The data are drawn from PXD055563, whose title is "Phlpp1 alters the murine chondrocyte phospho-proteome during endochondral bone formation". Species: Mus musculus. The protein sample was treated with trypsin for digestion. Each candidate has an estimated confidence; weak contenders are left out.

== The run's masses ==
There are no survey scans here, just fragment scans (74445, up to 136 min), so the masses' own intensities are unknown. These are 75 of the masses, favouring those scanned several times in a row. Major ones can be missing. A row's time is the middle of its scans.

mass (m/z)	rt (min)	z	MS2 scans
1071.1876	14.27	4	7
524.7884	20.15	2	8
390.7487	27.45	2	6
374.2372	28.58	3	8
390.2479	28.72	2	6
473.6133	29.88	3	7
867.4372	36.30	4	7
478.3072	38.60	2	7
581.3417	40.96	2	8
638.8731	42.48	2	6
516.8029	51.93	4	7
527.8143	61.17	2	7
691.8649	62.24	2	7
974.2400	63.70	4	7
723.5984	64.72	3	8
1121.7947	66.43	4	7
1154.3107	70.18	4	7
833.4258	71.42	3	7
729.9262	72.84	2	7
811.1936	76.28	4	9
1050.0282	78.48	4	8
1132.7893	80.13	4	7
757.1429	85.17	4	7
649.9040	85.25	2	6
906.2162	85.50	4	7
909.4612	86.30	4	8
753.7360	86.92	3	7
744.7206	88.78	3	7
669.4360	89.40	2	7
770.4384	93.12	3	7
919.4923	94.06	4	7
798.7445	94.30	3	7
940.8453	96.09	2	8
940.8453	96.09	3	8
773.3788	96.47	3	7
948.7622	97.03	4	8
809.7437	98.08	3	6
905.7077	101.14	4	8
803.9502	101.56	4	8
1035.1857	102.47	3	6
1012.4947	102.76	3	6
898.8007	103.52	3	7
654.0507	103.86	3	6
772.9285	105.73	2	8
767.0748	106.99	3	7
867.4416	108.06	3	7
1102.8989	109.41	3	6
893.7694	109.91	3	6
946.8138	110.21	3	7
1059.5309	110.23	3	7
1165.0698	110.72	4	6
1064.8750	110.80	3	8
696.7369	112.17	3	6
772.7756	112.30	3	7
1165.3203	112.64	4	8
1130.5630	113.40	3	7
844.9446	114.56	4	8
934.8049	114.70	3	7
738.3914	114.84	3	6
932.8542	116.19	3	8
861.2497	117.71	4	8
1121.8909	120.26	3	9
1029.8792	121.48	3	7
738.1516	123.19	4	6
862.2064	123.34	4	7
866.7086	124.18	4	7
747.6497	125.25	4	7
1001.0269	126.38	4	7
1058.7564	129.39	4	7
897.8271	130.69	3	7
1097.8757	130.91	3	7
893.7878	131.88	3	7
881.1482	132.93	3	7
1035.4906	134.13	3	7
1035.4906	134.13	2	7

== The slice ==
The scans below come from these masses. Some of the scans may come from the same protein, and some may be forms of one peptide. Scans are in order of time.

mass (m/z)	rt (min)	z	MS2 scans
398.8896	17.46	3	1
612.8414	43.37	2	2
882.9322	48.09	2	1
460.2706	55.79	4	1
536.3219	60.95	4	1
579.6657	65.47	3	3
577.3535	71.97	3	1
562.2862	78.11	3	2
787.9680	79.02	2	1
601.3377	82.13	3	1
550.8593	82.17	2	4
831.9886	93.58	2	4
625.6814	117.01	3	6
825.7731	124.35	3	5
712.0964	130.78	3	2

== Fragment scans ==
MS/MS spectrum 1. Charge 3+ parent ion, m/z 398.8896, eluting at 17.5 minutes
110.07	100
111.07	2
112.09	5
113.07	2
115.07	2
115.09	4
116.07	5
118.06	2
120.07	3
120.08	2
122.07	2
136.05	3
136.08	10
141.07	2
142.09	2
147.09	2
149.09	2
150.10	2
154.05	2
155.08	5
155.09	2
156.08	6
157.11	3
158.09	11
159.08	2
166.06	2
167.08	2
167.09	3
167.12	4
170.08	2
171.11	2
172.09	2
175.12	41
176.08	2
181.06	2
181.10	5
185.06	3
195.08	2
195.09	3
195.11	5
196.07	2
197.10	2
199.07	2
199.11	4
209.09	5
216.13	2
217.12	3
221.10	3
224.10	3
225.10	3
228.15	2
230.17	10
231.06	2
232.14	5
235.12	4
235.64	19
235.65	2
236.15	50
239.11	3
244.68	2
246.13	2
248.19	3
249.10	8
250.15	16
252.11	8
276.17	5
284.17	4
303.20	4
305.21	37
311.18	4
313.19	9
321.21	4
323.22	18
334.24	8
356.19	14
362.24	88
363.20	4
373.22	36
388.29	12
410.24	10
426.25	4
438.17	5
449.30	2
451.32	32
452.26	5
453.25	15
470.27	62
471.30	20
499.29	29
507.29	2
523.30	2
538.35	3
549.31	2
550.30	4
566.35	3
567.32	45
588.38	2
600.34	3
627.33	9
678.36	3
Labelled peaks: 175.12 y1 +R | 276.17 y2 +T | 373.22 y3 +P | 470.27 y4 +P | 235.64 y4^2 | 567.32 y5 +P | 284.17 y5^2 | 362.24 b1 +[TMTpro]-G | 499.29 b2 +H | 250.15 b2^2 | 363.20 b4^2 +EP | 157.11 y1-H2O | 158.09 y1-NH3 | 356.19 y3-NH3 | 452.26 y4-H2O | 453.25 y4-NH3 | 549.31 y5-H2O | 550.30 y5-NH3 | 678.36 y6-H2O | 334.24 a1 | 471.30 a2 | 600.34 a3 | 167.12 int(PP-CO) | 171.11 int(PT-CO) | 181.10 int(PT-H2O) | 195.11 int(PP) | 199.11 int(PT) | 110.07 immonium H | 112.09 immonium R-NH3 | 305.21 cleaved tag
Putative peptide: [TMTpro]-GHEPPPTR
Conf.: 0.99
From: Codanin-1 (Cdan1, Q8CC12)

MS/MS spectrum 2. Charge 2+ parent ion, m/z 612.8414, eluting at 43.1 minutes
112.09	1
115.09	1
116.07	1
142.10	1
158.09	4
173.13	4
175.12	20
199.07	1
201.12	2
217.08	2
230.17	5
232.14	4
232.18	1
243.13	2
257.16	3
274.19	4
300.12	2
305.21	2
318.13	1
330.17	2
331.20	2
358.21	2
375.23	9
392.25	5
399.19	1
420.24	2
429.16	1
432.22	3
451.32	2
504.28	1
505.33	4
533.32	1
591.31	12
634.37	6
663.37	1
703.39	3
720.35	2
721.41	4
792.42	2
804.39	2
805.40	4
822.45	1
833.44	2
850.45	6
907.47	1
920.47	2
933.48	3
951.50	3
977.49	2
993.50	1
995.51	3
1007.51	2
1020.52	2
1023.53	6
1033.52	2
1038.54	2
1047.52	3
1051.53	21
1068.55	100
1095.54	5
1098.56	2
Labelled peaks: 175.12 y1 +R | 274.19 y2 +V | 375.23 y3 +T | 504.28 y4 +E | 591.31 y5 +S | 720.35 y6 +E | 833.44 y7 +I | 392.25 b1 +[TMTpro]-S | 505.33 b2 +I | 634.37 b3 +E | 721.41 b4 +S | 850.45 b5 +E | 951.50 b6 +T | 158.09 y1-NH3 | 257.16 y2-NH3 | 358.21 y3-NH3 | 703.39 b4-H2O | 933.48 b6-H2O | 822.45 a5 | 300.12 int(SET-H2O) | 318.13 int(SET) | 330.17 int(IES) | 112.09 immonium R-NH3 | 305.21 cleaved tag
Putative peptide: [TMTpro]-SIESETVR
Conf.: 0.99
From: Mitochondrial import inner membrane translocase subunit TIM44 (Timm44, O35857)

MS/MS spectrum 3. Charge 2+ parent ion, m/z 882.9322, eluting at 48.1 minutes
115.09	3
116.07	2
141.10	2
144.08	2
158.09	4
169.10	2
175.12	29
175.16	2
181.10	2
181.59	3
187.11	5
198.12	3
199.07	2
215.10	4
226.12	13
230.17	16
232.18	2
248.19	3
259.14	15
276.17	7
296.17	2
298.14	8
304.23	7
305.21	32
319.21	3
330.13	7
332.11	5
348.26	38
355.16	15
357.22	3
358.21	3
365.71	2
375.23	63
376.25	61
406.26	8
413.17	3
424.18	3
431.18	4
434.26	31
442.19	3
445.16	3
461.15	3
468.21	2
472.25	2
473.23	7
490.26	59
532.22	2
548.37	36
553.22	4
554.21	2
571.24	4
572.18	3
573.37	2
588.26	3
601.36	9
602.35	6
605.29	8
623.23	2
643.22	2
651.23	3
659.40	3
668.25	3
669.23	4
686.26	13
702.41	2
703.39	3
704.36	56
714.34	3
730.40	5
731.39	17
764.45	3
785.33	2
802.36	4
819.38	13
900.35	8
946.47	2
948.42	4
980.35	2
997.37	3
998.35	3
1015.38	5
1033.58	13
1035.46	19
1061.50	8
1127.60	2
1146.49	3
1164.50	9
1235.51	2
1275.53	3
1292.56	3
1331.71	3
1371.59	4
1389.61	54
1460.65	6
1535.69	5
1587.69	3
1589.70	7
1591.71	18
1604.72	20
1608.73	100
Labelled peaks: 175.12 y1 +R | 276.17 y2 +T | 375.23 y3 +V | 490.26 y4 +D | 605.29 y5 +D | 704.36 y6 +V | 819.38 y7 +D | 948.42 y8 +E | 1035.46 y9 +S | 1164.50 y10 +E | 1292.56 y11 +Q | 1389.61 y12 +P | 376.25 b1 +[TMTpro]-A | 601.36 b3 +PQ | 730.40 b4 +E | 946.47 b6 +SE | 1061.50 b7 +D | 158.09 y1-NH3 | 259.14 y2-NH3 | 357.22 y3-H2O | 358.21 y3-NH3 | 472.25 y4-H2O | 473.23 y4-NH3 | 588.26 y5-NH3 | 802.36 y7-NH3 | 1146.49 y10-H2O | 1275.53 y11-NH3 | 1371.59 y12-H2O | 348.26 a1 | 573.37 a3 | 702.41 a4 | 187.11 int(DV-CO) | 198.12 int(PQ-CO) | 215.10 int(DV) | 226.12 int(PQ) | 330.13 int(DVD) | 332.11 int(SED) | 355.16 int(PQE) | 431.18 int(SEDV) | 442.19 int(PQES) | 445.16 int(DVDD) | 461.15 int(ESED) | 571.24 int(PQESE) | 686.26 int(PQESED) | 305.21 cleaved tag
Putative peptide: [TMTpro]-APQESEDVDDVTR
Conf.: 0.99
From: RNA-binding motif protein, X-linked 2 (Rbmx2, Q8R0F5)

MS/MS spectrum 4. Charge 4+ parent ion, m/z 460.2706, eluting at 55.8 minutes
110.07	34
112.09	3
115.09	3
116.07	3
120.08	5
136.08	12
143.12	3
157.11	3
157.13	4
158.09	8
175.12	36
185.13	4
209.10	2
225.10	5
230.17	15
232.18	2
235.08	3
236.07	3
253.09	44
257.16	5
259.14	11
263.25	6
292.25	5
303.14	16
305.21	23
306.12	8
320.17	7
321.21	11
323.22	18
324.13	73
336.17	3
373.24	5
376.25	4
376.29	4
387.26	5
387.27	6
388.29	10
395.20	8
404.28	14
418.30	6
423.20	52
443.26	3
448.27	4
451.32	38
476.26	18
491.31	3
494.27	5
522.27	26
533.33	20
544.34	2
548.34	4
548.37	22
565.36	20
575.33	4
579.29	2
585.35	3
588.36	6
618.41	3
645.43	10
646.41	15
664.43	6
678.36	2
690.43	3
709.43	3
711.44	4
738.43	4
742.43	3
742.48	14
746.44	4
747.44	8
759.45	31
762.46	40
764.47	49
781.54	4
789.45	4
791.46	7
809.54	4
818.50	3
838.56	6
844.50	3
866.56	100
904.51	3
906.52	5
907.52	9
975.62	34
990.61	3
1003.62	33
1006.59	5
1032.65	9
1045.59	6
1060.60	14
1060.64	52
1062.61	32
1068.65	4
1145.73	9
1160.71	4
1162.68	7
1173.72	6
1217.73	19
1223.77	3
Labelled peaks: 451.32 y1 +K[TMTpro] | 548.37 y2 +P | 645.43 y3 +P | 742.48 y4 +P | 1160.71 y7 +VYR | 1217.73 y8 +G | 253.09 b2 +DH | 324.13 b3 +A | 423.20 b4 +V | 522.27 b5 +V | 678.36 b7 +VG | 235.08 b2-H2O | 306.12 b3-H2O | 225.10 a2 | 395.20 a4 | 494.27 a5 | 448.27 int(RPPP) | 476.26 int(GVYR) | 110.07 immonium H | 112.09 immonium R-NH3 | 136.08 immonium Y | 305.21 cleaved tag
Putative peptide: DHAVVVGVYRPPPK[TMTpro]
Conf.: 0.99
From: rRNA 2'-O-methyltransferase fibrillarin (Fbl, P35550) (or a close relative)

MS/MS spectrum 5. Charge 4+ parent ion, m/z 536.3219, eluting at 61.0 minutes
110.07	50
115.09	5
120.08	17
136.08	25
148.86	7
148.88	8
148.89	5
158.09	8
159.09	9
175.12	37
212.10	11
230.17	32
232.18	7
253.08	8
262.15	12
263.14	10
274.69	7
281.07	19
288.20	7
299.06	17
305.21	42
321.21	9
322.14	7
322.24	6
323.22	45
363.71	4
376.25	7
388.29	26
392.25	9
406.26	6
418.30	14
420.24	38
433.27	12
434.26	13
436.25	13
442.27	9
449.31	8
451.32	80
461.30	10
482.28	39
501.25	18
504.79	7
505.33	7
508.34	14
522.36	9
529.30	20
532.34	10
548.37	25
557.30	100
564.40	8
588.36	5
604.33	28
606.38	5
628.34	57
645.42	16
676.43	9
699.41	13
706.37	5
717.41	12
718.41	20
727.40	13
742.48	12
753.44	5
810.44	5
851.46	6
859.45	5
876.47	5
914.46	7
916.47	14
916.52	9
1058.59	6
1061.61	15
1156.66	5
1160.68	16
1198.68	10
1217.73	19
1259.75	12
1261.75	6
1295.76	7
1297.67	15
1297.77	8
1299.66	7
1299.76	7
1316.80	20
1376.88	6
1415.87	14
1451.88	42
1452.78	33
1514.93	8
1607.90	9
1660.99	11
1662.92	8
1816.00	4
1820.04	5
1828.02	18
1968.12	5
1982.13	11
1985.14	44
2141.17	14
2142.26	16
Against scan 4, the neutral mass is about 304.21 Da heavier. The peaks in common include that scan's y1, y2, y3, y4 and y8. Shifted by that mass: scan 4's b2 to 557.30, b3 to 628.34, b4 to 727.40.
Labelled peaks: 451.32 y1 +K[TMTpro] | 548.37 y2 +P | 274.69 y2^2 | 645.42 y3 +P | 742.48 y4 +P | 1217.73 y8 | 1316.80 y9 +V | 1415.87 y10 +V | 1514.93 y11 +V | 420.24 b1 +[TMTpro]-D | 557.30 b2 +H | 628.34 b3 +A | 727.40 b4 +V | 1299.76 y9-NH3 | 392.25 a1 | 529.30 a2 | 699.41 a4 | 2142.26 precursor | 110.07 immonium H | 136.08 immonium Y | 305.21 cleaved tag
Putative peptide: [TMTpro]-DHAVVVGVYRPPPK[TMTpro]
Conf.: 0.99
From: rRNA 2'-O-methyltransferase fibrillarin (Fbl, P35550) (or a close relative)

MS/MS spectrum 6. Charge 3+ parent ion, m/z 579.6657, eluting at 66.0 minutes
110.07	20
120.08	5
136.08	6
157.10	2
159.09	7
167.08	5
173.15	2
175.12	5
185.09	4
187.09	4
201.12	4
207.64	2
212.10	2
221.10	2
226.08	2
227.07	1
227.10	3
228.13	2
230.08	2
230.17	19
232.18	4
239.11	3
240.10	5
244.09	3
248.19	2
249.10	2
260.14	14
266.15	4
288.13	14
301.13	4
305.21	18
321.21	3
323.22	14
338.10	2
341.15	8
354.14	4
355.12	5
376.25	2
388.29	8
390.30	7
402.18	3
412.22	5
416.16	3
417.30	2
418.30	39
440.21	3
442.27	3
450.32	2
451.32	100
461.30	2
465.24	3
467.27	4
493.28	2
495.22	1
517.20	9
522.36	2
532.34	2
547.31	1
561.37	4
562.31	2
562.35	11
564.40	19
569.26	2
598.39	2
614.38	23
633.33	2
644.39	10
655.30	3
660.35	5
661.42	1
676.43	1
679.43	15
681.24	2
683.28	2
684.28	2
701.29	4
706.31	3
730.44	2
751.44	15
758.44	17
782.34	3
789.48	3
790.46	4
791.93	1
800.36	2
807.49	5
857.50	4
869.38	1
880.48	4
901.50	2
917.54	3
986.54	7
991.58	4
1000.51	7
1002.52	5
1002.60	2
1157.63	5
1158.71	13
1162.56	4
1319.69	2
Labelled peaks: 451.32 y1 +K[TMTpro] | 614.38 y2 +Y | 751.44 y3 +H | 880.48 y4 +E | 1319.69 y8 | 660.35 y8^2 | 418.30 b1 +[TMTpro]-I | 644.39 b3 +PE | 758.44 b4 +N | 857.50 b5 +V | 986.54 b6 +E | 562.31 b7^2 +H | 390.30 a1 | 730.44 a4 | 226.08 int(EN-H2O) | 227.10 int(PE) | 244.09 int(EN) | 301.13 int(HY) | 341.15 int(PEN) | 440.21 int(PENV) | 569.26 int(PENVE) | 706.31 int(PENVEH) | 110.07 immonium H | 136.08 immonium Y | 305.21 cleaved tag
Putative peptide: [TMTpro]-IPENVEHYK[TMTpro]
Conf.: 0.99
From: Alpha-1,3/1,6-mannosyltransferase ALG2 (Alg2, Q9DBE8)

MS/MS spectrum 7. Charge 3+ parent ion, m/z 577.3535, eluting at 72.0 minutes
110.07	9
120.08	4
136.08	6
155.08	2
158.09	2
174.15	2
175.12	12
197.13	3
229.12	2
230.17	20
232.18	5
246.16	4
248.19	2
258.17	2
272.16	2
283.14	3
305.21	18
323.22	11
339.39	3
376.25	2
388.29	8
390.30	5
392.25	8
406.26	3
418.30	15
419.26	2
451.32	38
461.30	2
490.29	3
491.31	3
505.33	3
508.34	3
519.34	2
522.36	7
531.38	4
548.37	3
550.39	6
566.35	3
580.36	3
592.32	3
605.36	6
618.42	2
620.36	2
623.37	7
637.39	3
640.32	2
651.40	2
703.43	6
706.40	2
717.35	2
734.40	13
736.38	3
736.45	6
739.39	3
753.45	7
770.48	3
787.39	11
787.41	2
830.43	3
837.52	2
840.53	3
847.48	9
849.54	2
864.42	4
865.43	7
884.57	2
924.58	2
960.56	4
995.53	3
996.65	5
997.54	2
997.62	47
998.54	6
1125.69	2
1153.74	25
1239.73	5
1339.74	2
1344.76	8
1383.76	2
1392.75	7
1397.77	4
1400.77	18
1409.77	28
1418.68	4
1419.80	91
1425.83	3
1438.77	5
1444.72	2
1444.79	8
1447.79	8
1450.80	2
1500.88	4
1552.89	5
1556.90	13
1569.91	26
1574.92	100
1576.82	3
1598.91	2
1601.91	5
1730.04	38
Labelled peaks: 175.12 y1 +R | 770.48 y3 +YK[TMTpro] | 996.65 y5 +LI | 1125.69 y6 +E | 1239.73 y7 +N | 620.36 y7^2 | 392.25 b1 +[TMTpro]-S | 491.31 b2 +V | 605.36 b3 +N | 734.40 b4 +E | 847.48 b5 +L | 960.56 b6 +I | 158.09 y1-NH3 | 753.45 y3-NH3 | 706.40 a4 | 1730.04 precursor | 136.08 immonium Y | 305.21 cleaved tag
Putative peptide: [TMTpro]-SVNELIYK[TMTpro]R
Conf.: 0.90
From: Large ribosomal subunit protein uL30 (Rpl7, P14148)

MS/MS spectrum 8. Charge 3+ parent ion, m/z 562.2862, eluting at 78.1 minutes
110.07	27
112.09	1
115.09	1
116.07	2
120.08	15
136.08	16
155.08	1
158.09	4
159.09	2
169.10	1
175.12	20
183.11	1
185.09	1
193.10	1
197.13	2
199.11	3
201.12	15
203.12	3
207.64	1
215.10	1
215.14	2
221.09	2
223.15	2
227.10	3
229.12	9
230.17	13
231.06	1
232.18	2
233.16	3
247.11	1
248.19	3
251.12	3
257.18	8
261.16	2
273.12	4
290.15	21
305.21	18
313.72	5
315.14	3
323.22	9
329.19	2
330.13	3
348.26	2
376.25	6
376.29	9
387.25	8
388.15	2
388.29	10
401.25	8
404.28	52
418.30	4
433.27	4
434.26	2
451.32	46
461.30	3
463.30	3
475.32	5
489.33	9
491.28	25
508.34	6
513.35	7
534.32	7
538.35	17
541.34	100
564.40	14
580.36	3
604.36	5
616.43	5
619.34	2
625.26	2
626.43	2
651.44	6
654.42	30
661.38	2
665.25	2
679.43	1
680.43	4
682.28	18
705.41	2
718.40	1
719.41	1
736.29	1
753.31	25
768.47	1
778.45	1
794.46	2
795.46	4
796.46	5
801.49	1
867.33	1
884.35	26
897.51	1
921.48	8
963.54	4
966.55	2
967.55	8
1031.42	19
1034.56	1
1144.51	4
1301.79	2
Labelled peaks: 175.12 y1 +R | 290.15 y2 +D | 625.26 y5 +GYD | 682.28 y6 +G | 753.31 y7 +A | 884.35 y8 +M | 1031.42 y9 +F | 1144.51 y10 +L | 404.28 b1 +[TMTpro]-V | 541.34 b2 +H | 654.42 b3 +L | 801.49 b4 +F | 401.25 b4^2 | 158.09 y1-NH3 | 273.12 y2-NH3 | 388.15 y3-NH3 | 665.25 y6-NH3 | 736.29 y7-NH3 | 867.33 y8-NH3 | 376.29 a1 | 513.35 a2 | 626.43 a3 | 193.10 int(GY-CO) | 221.09 int(GY) | 231.06 int(DD) | 233.16 int(LF-CO) | 261.16 int(LF) | 110.07 immonium H | 112.09 immonium R-NH3 | 120.08 immonium F | 136.08 immonium Y | 305.21 cleaved tag
Putative peptide: [TMTpro]-VHLFMAGGYDDR
Conf.: 0.99
From: Alpha-1,3/1,6-mannosyltransferase ALG2 (Alg2, Q9DBE8)

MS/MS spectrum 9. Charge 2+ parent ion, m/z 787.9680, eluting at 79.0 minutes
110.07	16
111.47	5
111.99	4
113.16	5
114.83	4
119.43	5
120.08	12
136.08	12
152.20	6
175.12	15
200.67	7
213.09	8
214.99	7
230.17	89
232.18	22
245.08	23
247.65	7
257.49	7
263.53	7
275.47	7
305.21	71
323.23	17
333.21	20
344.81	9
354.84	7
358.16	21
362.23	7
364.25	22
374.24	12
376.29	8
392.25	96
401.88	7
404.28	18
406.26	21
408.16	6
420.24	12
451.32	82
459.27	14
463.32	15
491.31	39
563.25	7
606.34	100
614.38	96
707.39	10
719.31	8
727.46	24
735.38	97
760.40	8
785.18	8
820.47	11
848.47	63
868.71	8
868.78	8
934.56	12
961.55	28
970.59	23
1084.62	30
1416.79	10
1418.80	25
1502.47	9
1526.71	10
Compared with scan 7, the neutral mass is about 155.12 Da lighter. Recurring here: that scan's b1 and b2. Shifted by that mass: that scan's y7 to 1084.62 (y6 here).
Labelled peaks: 451.32 y1 +K[TMTpro] | 614.38 y2 +Y | 727.46 y3 +I | 1084.62 y6 +N[Deamidated]EL | 392.25 b1 +[TMTpro]-S | 491.31 b2 +V | 606.34 b3 +N[Deamidated] | 735.38 b4 +E | 848.47 b5 +L | 961.55 b6 +I | 364.25 a1 | 463.32 a2 | 707.39 a4 | 820.47 a5 | 245.08 int(N[Deamidated]E) | 358.16 int(N[Deamidated]EL) | 136.08 immonium Y | 305.21 cleaved tag
Putative peptide: [TMTpro]-SVN[Deamidated]ELIYK[TMTpro]
Conf.: 0.99
From: Large ribosomal subunit protein uL30 (Rpl7, P14148)

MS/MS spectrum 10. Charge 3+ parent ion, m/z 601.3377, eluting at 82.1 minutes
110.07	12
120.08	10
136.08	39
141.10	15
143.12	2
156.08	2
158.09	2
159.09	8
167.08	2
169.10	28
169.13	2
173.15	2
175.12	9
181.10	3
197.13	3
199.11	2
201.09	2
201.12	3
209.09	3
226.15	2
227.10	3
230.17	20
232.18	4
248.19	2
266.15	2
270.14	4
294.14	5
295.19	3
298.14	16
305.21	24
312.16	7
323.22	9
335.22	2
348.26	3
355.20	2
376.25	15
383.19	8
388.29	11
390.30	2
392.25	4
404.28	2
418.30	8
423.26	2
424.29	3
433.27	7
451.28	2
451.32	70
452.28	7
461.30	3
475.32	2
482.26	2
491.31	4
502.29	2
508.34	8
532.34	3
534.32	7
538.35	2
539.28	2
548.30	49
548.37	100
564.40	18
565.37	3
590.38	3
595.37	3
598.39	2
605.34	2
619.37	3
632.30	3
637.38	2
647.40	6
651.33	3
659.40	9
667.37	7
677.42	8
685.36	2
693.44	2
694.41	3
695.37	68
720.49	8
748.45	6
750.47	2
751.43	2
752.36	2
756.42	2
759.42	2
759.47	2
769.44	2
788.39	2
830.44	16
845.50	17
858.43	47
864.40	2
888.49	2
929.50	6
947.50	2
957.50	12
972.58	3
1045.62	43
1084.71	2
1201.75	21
Labelled peaks: 451.32 y1 +K[TMTpro] | 548.37 y2 +P | 677.42 y3 +E | 748.45 y4 +A | 845.50 y5 +P | 423.26 y5^2 | 376.25 b1 +[TMTpro]-A | 433.27 b2 +G | 548.30 b3 +N[Deamidated] | 695.37 b4 +F | 858.43 b5 +Y | 957.50 b6 +V | 659.40 y3-H2O | 348.26 a1 | 667.37 a4 | 830.44 a5 | 929.50 a6 | 141.10 int(PA-CO) | 169.10 int(PA) | 169.13 int(VP-CO) | 197.13 int(VP) | 199.11 int(EP-CO) | 201.09 int(AE) | 209.09 int(EP-H2O) | 227.10 int(EP) | 298.14 int(PAE) | 120.08 immonium F | 136.08 immonium Y | 305.21 cleaved tag
Putative peptide: [TMTpro]-AGN[Deamidated]FYVPAEPK[TMTpro]
Conf.: 0.99
From: Large ribosomal subunit protein uL30 (Rpl7, P14148)

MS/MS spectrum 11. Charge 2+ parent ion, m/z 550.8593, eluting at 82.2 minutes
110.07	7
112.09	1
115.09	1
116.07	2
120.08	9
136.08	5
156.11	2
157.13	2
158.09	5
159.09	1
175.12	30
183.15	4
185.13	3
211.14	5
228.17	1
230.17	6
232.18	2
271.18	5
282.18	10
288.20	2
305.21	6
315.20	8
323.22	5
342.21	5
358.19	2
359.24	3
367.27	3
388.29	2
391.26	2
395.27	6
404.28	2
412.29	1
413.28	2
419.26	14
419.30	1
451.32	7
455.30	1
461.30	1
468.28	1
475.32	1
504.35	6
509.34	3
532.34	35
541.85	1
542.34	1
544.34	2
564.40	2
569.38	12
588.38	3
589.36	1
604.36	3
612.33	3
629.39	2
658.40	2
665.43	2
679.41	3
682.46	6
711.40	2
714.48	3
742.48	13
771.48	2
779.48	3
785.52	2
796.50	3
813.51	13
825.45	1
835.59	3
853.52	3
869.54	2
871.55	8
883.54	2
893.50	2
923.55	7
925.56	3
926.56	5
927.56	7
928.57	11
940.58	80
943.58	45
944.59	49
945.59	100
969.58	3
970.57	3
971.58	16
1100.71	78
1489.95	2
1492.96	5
Labelled peaks: 175.12 y1 +R | 288.20 y2 +L | 359.24 y3 +A | 569.38 y5 +PL | 682.46 y6 +L | 419.26 b1 +[TMTpro]-N | 532.34 b2 +L | 629.39 b3 +P | 742.48 b4 +L | 813.51 b5 +A | 158.09 y1-NH3 | 271.18 y2-NH3 | 342.21 y3-NH3 | 455.30 y4-NH3 | 665.43 y6-NH3 | 391.26 a1 | 504.35 a2 | 714.48 a4 | 785.52 a5 | 541.85 precursor-H2O^2 | 542.34 precursor-NH3^2 | 1100.71 precursor | 282.18 int(PLA) | 395.27 int(LPLA) | 112.09 immonium R-NH3 | 305.21 cleaved tag
Putative peptide: [TMTpro]-NLPLALR
Conf.: 0.99
From: Alpha-1,3/1,6-mannosyltransferase ALG2 (Alg2, Q9DBE8)

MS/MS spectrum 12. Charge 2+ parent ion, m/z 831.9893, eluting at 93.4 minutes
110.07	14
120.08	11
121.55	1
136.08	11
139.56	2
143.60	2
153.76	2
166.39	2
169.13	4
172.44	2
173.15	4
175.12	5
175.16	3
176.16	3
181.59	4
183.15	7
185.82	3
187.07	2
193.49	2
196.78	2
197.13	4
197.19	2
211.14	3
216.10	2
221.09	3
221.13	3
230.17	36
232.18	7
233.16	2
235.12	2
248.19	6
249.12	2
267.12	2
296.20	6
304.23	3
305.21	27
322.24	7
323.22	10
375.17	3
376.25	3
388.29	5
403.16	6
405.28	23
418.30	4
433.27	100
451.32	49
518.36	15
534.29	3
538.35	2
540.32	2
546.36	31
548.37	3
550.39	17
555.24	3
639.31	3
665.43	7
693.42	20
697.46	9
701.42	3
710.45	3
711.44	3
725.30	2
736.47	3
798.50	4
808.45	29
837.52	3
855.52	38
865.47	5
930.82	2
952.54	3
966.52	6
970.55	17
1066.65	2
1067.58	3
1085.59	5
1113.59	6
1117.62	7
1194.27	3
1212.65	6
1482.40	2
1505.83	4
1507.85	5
Labelled peaks: 451.32 y1 +K[TMTpro] | 550.39 y2 +V | 697.46 y3 +F | 798.50 y4 +T | 855.52 y5 +G | 970.55 y6 +N[Deamidated] | 1117.62 y7 +F | 433.27 b1 +[TMTpro]-Q | 546.36 b2 +I | 693.42 b3 +F | 808.45 b4 +N[Deamidated] | 865.47 b5 +G | 966.52 b6 +T | 1113.59 b7 +F | 1212.65 b8 +V | 837.52 y5-H2O | 952.54 y6-H2O | 405.28 a1 | 518.36 a2 | 665.43 a3 | 1085.59 a7 | 221.13 int(TF-CO) | 249.12 int(TF) | 120.08 immonium F | 305.21 cleaved tag
Putative peptide: [TMTpro]-QIFN[Deamidated]GTFVK[TMTpro]
Conf.: 0.99
From: Large ribosomal subunit protein uL30 (Rpl7, P14148)

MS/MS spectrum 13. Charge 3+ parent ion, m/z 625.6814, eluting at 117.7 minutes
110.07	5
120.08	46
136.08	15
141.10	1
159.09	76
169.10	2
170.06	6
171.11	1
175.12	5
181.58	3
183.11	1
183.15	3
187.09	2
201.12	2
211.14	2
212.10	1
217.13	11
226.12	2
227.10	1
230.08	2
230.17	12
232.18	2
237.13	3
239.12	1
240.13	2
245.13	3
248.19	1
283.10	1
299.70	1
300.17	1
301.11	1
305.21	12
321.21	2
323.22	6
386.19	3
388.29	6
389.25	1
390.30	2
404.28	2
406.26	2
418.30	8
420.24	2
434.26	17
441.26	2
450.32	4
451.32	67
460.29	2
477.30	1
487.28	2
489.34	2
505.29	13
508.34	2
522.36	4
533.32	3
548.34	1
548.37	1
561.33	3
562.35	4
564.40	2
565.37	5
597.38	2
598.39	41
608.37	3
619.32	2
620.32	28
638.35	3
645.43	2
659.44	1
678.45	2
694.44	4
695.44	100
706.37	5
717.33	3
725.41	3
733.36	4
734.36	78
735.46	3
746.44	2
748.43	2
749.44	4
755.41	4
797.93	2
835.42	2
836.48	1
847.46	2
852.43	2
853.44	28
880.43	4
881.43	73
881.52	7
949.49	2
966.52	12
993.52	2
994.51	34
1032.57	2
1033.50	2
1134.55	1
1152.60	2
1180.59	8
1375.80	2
Labelled peaks: 451.32 y1 +K[TMTpro] | 598.39 y2 +F | 299.70 y2^2 | 695.44 y3 +P | 881.52 y4 +W | 441.26 y4^2 | 434.26 b1 +[TMTpro]-E | 505.29 b2 +A | 620.32 b3 +N[Deamidated] | 734.36 b4 +N | 881.43 b5 +F | 994.51 b6 +L | 1180.59 b7 +W | 487.28 b2-H2O | 717.33 b4-NH3 | 406.26 a1 | 477.30 a2 | 706.37 a4 | 853.44 a5 | 966.52 a6 | 1152.60 a7 | 217.13 int(PF-CO) | 230.08 int(N[Deamidated]N) | 245.13 int(PF) | 300.17 int(LW) | 301.11 int(AN[Deamidated]N) | 120.08 immonium F | 159.09 immonium W | 305.21 cleaved tag
Putative peptide: [TMTpro]-EAN[Deamidated]NFLWPFK[TMTpro]
Conf.: 0.98
From: Large ribosomal subunit protein uL30 (Rpl7, P14148)

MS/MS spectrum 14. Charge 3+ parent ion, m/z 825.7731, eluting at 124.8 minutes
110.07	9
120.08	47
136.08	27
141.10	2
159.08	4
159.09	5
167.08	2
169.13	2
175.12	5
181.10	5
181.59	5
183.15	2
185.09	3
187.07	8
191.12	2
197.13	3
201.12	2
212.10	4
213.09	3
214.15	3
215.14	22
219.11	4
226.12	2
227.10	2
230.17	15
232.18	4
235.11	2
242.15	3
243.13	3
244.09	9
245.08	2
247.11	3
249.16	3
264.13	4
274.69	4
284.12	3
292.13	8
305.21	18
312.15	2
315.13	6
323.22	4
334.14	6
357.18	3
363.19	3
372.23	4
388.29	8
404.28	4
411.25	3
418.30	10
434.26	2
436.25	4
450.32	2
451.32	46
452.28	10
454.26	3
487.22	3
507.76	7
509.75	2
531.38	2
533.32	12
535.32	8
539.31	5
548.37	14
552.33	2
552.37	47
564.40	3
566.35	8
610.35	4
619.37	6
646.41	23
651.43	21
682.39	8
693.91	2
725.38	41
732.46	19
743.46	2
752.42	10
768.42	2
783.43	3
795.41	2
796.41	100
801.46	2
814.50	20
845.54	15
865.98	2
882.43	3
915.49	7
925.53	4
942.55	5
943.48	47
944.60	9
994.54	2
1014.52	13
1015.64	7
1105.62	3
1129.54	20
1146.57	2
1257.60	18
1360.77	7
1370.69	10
Labelled peaks: 451.32 y1 +K[TMTpro] | 552.37 y2 +T | 651.43 y3 +V | 814.50 y4 +Y | 942.55 y5 +Q | 1105.62 y6 +Y | 452.28 b1 +[TMTpro]-F | 539.31 b2 +S | 610.35 b3 +A | 725.38 b4 +D | 796.41 b5 +A | 943.48 b6 +F | 1014.52 b7 +A | 1129.54 b8 +D | 1257.60 b9 +Q | 1370.69 b10 +L | 925.53 y5-NH3 | 768.42 a5 | 915.49 a6 | 159.08 int(SA) | 187.07 int(AD) | 191.12 int(AF-CO) | 201.12 int(VT) | 214.15 int(QL-CO) | 219.11 int(AF) | 242.15 int(QL) | 244.09 int(DQ) | 264.13 int(YQ-CO) | 292.13 int(YQ) | 315.13 int(ADQ) | 334.14 int(DAF) | 357.18 int(DQL) | 120.08 immonium F | 136.08 immonium Y | 305.21 cleaved tag
Putative peptide: [TMTpro]-FSADAFADQLYQYVTK[TMTpro]
Conf.: 0.99
From: Alpha-1,3/1,6-mannosyltransferase ALG2 (Alg2, Q9DBE8)
Likely co-fragmented peptide: [TMTpro]-LGGSLIVAFEGSPV/2 at m/z 825.48, with 215.14 y2 | 619.37 b4 | 732.46 b5 | 845.54 b6 | 944.60 b7 | 1015.64 b8

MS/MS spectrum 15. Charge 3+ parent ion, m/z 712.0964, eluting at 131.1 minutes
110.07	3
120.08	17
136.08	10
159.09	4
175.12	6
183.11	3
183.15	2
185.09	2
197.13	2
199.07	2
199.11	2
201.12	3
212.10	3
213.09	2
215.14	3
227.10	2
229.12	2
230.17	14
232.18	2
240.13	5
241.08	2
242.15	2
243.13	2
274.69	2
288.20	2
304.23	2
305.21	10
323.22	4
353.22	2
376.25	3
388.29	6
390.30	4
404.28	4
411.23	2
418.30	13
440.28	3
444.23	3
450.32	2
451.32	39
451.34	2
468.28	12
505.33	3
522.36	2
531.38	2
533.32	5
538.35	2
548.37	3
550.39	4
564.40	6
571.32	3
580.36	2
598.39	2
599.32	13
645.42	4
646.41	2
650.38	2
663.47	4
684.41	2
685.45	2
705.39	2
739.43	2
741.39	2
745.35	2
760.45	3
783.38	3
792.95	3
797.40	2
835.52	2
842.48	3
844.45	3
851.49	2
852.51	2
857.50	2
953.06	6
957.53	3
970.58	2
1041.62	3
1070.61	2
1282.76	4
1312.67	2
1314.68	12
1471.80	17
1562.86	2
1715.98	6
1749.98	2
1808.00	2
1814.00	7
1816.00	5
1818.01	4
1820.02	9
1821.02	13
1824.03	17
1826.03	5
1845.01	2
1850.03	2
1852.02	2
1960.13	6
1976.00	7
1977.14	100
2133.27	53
Labelled peaks: 451.32 y1 +K[TMTpro] | 550.39 y2 +V | 663.47 y3 +L | 857.50 y5 +GD[Cation:Na] | 970.58 y6 +I | 1041.62 y7 +A | 1282.76 y10 +GAI | 418.30 b1 +[TMTpro]-L | 505.33 b2 +S | 739.43 b4 +SF | 852.51 b5 +I | 1471.80 b12 | 390.30 a1 | 120.08 immonium F | 305.21 cleaved tag
Putative peptide: [TMTpro]-LSSFIGAIAIGDLVK[TMTpro], carrying a sodium ion in place of a proton (+21.982 Da) at an undetermined site
Conf.: 0.90
From: T-complex protein 1 subunit beta (Cct2, P80314)

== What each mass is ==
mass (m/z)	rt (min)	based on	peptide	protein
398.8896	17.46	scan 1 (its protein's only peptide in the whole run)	[TMTpro]-GHEPPPTR	Cdan1 (rests on one peptide)
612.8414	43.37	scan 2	[TMTpro]-SIESETVR	Timm44
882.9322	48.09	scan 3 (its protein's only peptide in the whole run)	[TMTpro]-APQESEDVDDVTR	Rbmx2 (rests on one peptide)
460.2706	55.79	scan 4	DHAVVVGVYRPPPK[TMTpro]	Fbl (or a close relative)
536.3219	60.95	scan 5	[TMTpro]-DHAVVVGVYRPPPK[TMTpro]	Fbl (or a close relative)
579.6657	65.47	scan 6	[TMTpro]-IPENVEHYK[TMTpro]	Alg2
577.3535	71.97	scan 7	[TMTpro]-SVNELIYK[TMTpro]R	Rpl7
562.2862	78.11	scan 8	[TMTpro]-VHLFMAGGYDDR	Alg2
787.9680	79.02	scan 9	[TMTpro]-SVN[Deamidated]ELIYK[TMTpro]	Rpl7
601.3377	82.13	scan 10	[TMTpro]-AGN[Deamidated]FYVPAEPK[TMTpro]	Rpl7
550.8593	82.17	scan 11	[TMTpro]-NLPLALR	Alg2
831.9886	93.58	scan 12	[TMTpro]-QIFN[Deamidated]GTFVK[TMTpro]	Rpl7
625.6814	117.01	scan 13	[TMTpro]-EAN[Deamidated]NFLWPFK[TMTpro]	Rpl7
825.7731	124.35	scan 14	[TMTpro]-FSADAFADQLYQYVTK[TMTpro]	Alg2
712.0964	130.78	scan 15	[TMTpro]-LSSFIGAIAIGDLVK[TMTpro] and a sodium ion in place of a proton (+21.982 Da), position not fixed by the fragments	Cct2

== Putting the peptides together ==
- Scans 6, 8, 11 and 14: 4 peptides of Alpha-1,3/1,6-mannosyltransferase ALG2 (Alg2, Q9DBE8). These scans cover residues 239-245, 262-282 and 398-413 of its 415 residues.
- Scans 7, 9, 10, 12 and 13: 5 peptides of Large ribosomal subunit protein uL30 (Rpl7, P14148). These scans cover residues 100-110, 138-146, 171-179 and 225-234 of its 270 residues.